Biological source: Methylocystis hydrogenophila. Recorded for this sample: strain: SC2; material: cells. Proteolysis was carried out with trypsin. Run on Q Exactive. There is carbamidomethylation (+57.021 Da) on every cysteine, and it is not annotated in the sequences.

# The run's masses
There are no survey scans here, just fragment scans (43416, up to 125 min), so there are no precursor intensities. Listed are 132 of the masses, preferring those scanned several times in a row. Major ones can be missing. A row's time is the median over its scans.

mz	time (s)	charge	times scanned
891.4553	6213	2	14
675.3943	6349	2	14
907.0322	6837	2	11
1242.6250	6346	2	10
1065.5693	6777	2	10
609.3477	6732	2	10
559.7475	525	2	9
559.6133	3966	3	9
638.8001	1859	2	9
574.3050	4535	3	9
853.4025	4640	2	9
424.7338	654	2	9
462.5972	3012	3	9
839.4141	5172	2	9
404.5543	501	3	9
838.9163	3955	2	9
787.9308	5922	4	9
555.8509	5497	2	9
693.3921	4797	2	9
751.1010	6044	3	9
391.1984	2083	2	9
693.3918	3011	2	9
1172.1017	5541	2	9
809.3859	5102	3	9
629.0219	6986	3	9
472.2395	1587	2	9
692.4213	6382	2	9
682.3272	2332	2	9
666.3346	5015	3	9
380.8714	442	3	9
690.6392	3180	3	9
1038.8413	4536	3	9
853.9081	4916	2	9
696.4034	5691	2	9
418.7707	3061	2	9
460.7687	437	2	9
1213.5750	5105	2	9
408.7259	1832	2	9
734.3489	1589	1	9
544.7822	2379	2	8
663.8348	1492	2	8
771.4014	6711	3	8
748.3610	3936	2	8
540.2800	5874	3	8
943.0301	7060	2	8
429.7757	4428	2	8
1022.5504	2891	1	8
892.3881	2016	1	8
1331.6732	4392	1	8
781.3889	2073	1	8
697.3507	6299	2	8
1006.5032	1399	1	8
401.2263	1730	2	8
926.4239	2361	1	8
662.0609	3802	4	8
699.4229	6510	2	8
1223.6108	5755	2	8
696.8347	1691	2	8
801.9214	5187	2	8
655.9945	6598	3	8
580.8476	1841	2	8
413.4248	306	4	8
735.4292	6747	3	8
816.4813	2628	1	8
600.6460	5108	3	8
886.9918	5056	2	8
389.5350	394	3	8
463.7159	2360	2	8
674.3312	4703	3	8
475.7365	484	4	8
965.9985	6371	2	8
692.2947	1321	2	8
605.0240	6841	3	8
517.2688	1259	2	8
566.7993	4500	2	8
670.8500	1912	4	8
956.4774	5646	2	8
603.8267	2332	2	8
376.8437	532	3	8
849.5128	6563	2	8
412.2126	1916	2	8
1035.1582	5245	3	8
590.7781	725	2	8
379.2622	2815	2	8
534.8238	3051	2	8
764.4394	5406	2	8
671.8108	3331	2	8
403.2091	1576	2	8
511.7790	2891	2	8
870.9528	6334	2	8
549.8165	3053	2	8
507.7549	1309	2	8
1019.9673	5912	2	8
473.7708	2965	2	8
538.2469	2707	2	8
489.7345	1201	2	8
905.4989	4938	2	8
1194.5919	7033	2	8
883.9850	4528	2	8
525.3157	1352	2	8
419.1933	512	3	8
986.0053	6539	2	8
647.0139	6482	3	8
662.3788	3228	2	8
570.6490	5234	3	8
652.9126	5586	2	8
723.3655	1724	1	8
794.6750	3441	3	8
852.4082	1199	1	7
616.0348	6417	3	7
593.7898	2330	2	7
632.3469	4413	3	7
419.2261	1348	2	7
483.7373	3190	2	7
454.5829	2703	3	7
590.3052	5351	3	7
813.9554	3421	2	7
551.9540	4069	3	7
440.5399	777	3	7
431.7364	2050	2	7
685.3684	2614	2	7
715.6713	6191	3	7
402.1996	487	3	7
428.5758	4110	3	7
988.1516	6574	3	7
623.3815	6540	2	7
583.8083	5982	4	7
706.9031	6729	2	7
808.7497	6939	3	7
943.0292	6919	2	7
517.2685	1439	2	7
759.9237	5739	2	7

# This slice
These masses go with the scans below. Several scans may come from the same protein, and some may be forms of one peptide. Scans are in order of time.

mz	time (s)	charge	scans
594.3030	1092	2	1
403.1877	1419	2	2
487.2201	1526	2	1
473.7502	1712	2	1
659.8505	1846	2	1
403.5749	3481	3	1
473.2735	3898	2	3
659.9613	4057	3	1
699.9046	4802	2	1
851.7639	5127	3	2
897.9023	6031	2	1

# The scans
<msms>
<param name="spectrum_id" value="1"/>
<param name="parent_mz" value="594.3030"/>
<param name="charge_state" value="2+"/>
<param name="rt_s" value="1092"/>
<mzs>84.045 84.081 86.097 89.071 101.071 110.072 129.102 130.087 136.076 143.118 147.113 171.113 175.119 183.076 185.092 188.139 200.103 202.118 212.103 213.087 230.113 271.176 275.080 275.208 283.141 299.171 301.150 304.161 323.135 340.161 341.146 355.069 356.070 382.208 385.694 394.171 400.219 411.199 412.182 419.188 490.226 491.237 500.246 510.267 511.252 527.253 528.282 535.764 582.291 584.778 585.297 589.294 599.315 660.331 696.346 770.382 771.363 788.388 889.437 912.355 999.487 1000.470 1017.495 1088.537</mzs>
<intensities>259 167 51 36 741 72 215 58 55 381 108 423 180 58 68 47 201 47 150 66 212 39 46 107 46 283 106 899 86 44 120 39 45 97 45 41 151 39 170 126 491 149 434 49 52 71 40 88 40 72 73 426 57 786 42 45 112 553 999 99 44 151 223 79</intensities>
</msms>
Leading candidate: unassigned

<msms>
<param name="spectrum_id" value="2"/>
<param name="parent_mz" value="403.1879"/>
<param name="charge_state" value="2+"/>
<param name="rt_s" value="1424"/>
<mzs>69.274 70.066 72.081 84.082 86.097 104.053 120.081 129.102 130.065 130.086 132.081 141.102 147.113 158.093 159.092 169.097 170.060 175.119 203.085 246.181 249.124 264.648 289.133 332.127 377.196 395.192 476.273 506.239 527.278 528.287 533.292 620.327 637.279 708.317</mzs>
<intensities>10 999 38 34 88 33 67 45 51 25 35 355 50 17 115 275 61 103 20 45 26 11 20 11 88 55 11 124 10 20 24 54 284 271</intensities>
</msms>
Leading candidate: no reliable match

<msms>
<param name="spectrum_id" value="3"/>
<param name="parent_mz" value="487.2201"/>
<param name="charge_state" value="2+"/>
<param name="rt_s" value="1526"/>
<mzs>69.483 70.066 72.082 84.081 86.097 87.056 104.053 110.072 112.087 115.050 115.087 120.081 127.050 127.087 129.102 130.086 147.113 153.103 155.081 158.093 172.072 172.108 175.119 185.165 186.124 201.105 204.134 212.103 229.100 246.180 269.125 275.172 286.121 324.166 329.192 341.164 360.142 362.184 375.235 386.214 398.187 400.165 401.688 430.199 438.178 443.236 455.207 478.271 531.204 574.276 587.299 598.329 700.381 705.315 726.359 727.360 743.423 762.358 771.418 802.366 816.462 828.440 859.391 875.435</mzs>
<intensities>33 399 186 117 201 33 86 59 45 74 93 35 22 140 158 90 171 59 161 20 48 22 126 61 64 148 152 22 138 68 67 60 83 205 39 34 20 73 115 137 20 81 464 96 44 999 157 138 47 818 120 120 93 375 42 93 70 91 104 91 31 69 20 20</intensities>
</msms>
Leading candidate: GGGPMMGGGPR
Confidence in the match: 0.99
Protein: Metalloprotease (F7D13_11960, A0ABX6EIW4, Methylocystis rosea)
Peaks accounted for: 443.236 (y5); 574.276 (y6); 401.688 (y8 2+); 70.066 (immonium P); 705.315 (y7); 155.081 (int(GP)); 201.105 (int(PM-CO)); 127.087 (int(GP-CO)); 229.100 (int(PM)); 386.214 (y4); 175.119 (y1); 430.199 (y9 2+); 802.366 (y8); 104.053 (immonium M); 286.121 (int(GPM)); 400.165 (b5); 115.050 (b2); 269.125 (b4); 172.072 (b3); 531.204 (b6); 112.087 (immonium R-NH3); 329.192 (y3); 87.056 (a2); 212.103 (int(GGP)); 360.142 (int(PMM)); 859.391 (y9); 158.093 (y1-NH3)

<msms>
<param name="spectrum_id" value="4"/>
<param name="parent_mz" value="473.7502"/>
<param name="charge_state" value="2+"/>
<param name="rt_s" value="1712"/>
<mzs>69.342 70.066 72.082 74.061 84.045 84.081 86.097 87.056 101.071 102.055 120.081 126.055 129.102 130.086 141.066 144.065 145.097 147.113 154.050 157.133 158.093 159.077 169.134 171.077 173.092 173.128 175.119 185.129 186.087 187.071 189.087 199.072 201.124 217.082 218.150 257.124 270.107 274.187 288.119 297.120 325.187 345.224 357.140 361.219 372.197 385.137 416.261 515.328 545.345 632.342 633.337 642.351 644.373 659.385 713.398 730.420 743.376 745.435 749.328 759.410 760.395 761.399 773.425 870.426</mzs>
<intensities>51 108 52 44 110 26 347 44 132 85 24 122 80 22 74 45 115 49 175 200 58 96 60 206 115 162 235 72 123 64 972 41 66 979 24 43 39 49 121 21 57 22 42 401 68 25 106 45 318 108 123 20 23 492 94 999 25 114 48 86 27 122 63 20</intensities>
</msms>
Leading candidate: SEANALSVR
Confidence in the match: 0.99
Protein: Metalloprotease (F7D13_11960, A0ABX6EIW4, Methylocystis rosea)
Peaks accounted for: 730.420 (y7); 217.082 (b2); 189.087 (a2); 659.385 (y6); 361.219 (y3); 86.097 (immonium L/I); 545.345 (y5); 175.119 (y1); 157.133 (int(AL-CO)); 173.128 (int(LS-CO)); 186.087 (int(AN)); 288.119 (b3); 84.045 (immonium E-H2O); 713.398 (y7-NH3); 102.055 (immonium E); 185.129 (int(AL)); 201.124 (int(LS)); 158.093 (y1-NH3); 72.082 (immonium V); 274.187 (y2); 87.056 (immonium N); 257.124 (int(ANA)); 199.072 (b2-H2O); 270.107 (b3-H2O); 385.137 (b4-NH3); 642.351 (y6-NH3)

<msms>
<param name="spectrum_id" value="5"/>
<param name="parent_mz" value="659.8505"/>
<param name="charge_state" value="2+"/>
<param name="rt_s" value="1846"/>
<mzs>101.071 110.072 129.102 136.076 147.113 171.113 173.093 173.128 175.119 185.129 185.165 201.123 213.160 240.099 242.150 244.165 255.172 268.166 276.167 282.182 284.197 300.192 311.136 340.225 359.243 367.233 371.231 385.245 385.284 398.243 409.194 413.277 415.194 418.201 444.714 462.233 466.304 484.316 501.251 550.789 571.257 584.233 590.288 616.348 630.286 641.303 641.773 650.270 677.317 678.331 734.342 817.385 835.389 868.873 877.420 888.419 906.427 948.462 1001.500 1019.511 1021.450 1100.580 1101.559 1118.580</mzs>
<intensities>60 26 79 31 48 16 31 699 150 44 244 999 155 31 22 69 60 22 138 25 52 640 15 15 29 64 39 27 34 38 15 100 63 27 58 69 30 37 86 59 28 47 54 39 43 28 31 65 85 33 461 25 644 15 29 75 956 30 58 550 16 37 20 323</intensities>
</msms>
Leading candidate: not identified

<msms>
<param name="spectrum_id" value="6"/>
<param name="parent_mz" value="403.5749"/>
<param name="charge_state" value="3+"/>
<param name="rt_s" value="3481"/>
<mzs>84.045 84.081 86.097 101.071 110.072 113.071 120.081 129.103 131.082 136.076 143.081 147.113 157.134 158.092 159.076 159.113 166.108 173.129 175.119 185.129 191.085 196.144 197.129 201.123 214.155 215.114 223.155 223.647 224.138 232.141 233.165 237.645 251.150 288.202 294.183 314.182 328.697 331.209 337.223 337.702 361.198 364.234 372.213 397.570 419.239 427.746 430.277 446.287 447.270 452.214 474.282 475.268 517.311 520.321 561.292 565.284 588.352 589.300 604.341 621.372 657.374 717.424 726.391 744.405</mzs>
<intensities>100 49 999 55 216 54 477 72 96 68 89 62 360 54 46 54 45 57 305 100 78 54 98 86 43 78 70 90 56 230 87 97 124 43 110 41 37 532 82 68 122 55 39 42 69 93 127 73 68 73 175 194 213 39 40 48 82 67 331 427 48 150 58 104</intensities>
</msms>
Leading candidate: QLLHLSSVVGR
Confidence in the match: 0.99
Protein: Cobaltochelatase subunit CobT (cobT, A0ABX6EI89, Methylocystis rosea)
Peaks accounted for: 86.097 (immonium L/I); 331.209 (y3); 604.341 (y6); 175.119 (y1); 232.141 (y2); 110.072 (immonium H); 517.311 (y5); 475.268 (b4-NH3); 474.282 (b4-H2O); 717.424 (y7); 430.277 (y4); 251.150 (int(LH)); 84.045 (immonium Q-NH3); 237.645 (b4-H2O 2+); 427.746 (y8 2+); 201.123 (int(LS)); 337.223 (b3-H2O); 588.352 (b5-NH3); 215.114 (y2-NH3); 223.155 (int(LH-CO)); 337.702 (b6-H2O 2+); 173.129 (int(LS-CO)); 224.138 (b2-H2O); 364.234 (int(LLH)); 101.071 (a1); 158.092 (y1-NH3); 166.108 (y3 2+); 214.155 (a2); 397.570 (precursor-H2O 3+); 314.182 (y3-NH3)

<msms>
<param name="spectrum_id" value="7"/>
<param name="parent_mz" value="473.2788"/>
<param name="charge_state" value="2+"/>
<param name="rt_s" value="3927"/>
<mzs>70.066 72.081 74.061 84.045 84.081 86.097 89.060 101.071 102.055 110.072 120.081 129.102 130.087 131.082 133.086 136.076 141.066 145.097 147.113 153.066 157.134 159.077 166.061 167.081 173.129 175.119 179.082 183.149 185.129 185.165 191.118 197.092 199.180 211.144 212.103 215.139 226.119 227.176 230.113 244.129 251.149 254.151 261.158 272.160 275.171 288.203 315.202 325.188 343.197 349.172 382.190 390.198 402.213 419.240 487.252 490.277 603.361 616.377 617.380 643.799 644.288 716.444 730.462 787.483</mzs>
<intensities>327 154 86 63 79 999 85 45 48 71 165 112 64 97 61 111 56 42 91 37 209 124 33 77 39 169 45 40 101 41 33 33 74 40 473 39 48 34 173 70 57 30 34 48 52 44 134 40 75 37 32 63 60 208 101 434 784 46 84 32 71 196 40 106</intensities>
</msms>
Leading candidate: ASAILAPFR
Confidence in the match: 0.99
Protein: DUF1345 domain-containing protein (F7D13_05940, A0ABX6EFY9, Methylocystis rosea)
Peaks accounted for: 86.097 (immonium L/I); 603.361 (y5); 212.103 (b3-H2O); 490.277 (y4); 70.066 (immonium P); 157.134 (int(AI-CO)); 419.240 (y3); 716.444 (y6); 230.113 (b3); 175.119 (y1); 120.081 (immonium F); 315.202 (a4); 159.077 (b2); 787.483 (y7); 185.129 (int(AI)); 131.082 (a2); 343.197 (b4); 199.180 (int(IL-CO)); 402.213 (y3-NH3); 141.066 (b2-H2O); 272.160 (int(SAI)); 325.188 (b4-H2O); 227.176 (int(IL)); 254.151 (int(SAI-H2O))

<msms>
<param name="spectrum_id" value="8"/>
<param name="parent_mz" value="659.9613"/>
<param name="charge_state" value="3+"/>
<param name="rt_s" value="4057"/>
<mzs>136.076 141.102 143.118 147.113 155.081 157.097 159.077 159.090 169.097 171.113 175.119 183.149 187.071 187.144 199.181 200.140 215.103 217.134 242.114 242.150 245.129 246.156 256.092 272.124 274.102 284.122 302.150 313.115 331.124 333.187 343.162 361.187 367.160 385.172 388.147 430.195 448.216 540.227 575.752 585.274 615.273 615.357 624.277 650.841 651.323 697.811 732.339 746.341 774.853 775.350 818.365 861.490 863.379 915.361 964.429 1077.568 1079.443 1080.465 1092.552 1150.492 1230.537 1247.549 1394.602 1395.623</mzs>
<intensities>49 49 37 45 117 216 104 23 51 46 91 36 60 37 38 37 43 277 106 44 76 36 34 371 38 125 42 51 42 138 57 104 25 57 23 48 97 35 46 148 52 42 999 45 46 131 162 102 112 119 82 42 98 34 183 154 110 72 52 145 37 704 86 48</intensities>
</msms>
Leading candidate: no reliable match

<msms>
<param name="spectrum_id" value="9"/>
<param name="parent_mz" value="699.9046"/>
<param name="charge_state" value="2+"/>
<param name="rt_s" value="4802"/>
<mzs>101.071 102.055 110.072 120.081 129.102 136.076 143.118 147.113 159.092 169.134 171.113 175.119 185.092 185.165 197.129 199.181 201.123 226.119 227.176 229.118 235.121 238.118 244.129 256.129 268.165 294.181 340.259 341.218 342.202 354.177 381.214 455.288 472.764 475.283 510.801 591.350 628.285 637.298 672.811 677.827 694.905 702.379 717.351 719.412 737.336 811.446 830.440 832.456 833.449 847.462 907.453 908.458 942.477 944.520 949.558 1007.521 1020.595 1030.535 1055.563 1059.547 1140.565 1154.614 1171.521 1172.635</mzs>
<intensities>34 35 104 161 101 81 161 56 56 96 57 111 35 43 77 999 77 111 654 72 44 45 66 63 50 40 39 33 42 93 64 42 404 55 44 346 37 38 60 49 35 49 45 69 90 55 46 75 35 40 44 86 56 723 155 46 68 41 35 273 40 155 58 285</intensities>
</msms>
Leading candidate: IIIDPQQPLSFK
Confidence in the match: 0.99
Protein: Cobaltochelatase subunit CobT (cobT, A0ABX6EI89, Methylocystis rosea)
Peaks accounted for: 199.181 (a2); 944.520 (y8); 227.176 (b2); 472.764 (y8 2+); 591.350 (y5); 1172.635 (y10); 1059.547 (y9); 120.081 (immonium F); 1154.614 (y10-H2O); 226.119 (int(PQ)); 129.102 (y1-H2O); 354.177 (int(PQQ)); 201.123 (int(LS)); 229.118 (int(ID)); 719.412 (y6); 381.214 (y3); 147.113 (y1); 702.379 (y6-NH3); 830.440 (y7-NH3); 455.288 (b4); 342.202 (int(IID)); 847.462 (y7); 294.181 (y2); 340.259 (b3); 101.071 (immonium Q)
Apparently also in the isolation window: GIPTDIHHEEGVSAAEVIMTQLHAGGK (4+), giving 171.113 (b2); 268.165 (b3); 811.446 (y8); 942.477 (y9); 1055.563 (y10)

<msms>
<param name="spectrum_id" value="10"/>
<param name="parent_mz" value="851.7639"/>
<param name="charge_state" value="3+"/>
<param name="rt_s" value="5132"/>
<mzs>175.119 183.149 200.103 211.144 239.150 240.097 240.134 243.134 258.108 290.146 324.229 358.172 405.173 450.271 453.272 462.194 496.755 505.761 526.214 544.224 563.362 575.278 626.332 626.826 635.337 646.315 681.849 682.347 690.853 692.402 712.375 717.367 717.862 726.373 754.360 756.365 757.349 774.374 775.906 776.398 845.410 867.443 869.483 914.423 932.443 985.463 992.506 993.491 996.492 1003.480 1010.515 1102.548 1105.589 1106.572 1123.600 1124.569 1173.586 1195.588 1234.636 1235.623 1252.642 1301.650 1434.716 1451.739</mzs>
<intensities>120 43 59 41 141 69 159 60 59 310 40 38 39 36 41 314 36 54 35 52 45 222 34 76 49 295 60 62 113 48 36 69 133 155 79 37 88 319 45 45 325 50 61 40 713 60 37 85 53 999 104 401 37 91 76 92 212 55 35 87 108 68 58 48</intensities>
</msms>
Leading candidate: QKPILEEGDIEQAVASAQAIGDDR
Confidence in the match: 0.99
Protein: Metalloprotease (F7D13_11960, A0ABX6EIW4, Methylocystis rosea)
Peaks accounted for: 1003.480 (y10); 932.443 (y9); 1102.548 (y11); 845.410 (y8); 774.374 (y7); 462.194 (y4); 290.146 (y2); 646.315 (y6); 575.278 (y5); 1173.586 (y12); 240.134 (b2-NH3); 726.373 (b13 2+); 239.150 (b2-H2O); 717.862 (b13-NH3 2+); 175.119 (y1); 690.853 (b12 2+); 1252.642 (b11); 1010.515 (b9); 1106.572 (b10-NH3); 757.349 (y7-NH3); 1235.623 (b11-NH3); 993.491 (b9-NH3); 626.826 (b11 2+); 1123.600 (b10); 240.097 (int(EQ-H2O)); 717.367 (b13-H2O 2+); 1301.650 (y13); 682.347 (b12-NH3 2+); 985.463 (y10-H2O); 681.849 (b12-H2O 2+); 243.134 (int(LE)); 258.108 (int(EQ)); 200.103 (int(QA)); 1434.716 (b13-NH3); 505.761 (b9 2+); 692.402 (b6-NH3); 1451.739 (b13); 775.906 (b14 2+); 183.149 (int(PI-CO)); 211.144 (int(PI)); 453.272 (int(PILE)); 324.229 (int(PIL)); 405.173 (y3); 358.172 (int(ASAQ)); 756.365 (y7-H2O); 992.506 (b9-H2O); 1105.589 (b10-H2O); 450.271 (b4-NH3); 496.755 (b9-H2O 2+); 1234.636 (b11-H2O)

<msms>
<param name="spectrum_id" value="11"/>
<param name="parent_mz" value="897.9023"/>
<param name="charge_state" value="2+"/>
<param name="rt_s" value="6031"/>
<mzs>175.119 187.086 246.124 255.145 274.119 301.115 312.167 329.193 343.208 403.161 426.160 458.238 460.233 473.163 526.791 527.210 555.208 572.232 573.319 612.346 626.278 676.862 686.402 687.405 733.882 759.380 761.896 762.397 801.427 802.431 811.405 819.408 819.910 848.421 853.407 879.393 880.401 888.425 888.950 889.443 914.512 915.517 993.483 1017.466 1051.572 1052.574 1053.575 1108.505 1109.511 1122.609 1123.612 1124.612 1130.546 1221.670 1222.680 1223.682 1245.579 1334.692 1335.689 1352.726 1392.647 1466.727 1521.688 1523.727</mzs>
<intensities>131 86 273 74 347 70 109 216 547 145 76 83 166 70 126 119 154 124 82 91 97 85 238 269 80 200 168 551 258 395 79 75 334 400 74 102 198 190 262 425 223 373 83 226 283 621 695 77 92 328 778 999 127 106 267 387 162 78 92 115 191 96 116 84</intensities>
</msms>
Leading candidate: SWEFDIEEGMLDPAR
Confidence in the match: 0.50
Close rivals: SWEFDLEEGMLDPAR - 0.50
Mass alone cannot separate the I and L versions.
Protein: Cobaltochelatase subunit CobT (cobT, A0ABX6EI89, Methylocystis rosea)
Peaks accounted for, taking the likeliest candidate: 343.208 (y3); 274.119 (b2); 246.124 (a2); 1017.466 (y9); 759.380 (y7); 1392.647 (y12); 888.425 (y8); 1245.579 (y11); 403.161 (b3); 175.119 (y1); 1130.546 (y10); 1521.688 (y13); 458.238 (y4)

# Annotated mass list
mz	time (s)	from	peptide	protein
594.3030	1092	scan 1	no label	-
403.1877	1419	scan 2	no label	-
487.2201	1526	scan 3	GGGPMMGGGPR	Metalloprotease (A0ABX6EIW4)
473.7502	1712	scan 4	SEANALSVR	Metalloprotease (A0ABX6EIW4)
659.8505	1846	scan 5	no label	-
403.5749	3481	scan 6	QLLHLSSVVGR	cobT
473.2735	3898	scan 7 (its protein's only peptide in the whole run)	ASAILAPFR	DUF1345 domain-containing protein (A0ABX6EFY9) (rests on one peptide)
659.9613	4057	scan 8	no label	-
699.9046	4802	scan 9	IIIDPQQPLSFK	cobT
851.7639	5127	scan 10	QKPILEEGDIEQAVASAQAIGDDR	Metalloprotease (A0ABX6EIW4)
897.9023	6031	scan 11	SWEFDIEEGMLDPAR (I or L uncertain)	cobT

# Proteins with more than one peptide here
- Scans 3, 4 and 10: 3 peptides of Metalloprotease (F7D13_11960, A0ABX6EIW4, Methylocystis rosea). These scans cover residues 18-28, 205-213 and 232-255 of its 298 residues.
- Scans 6, 9 and 11: 3 peptides of Cobaltochelatase subunit CobT (cobT, A0ABX6EI89, Methylocystis rosea). These scans cover residues 348-358, 374-388 and 392-403 of its 640 residues.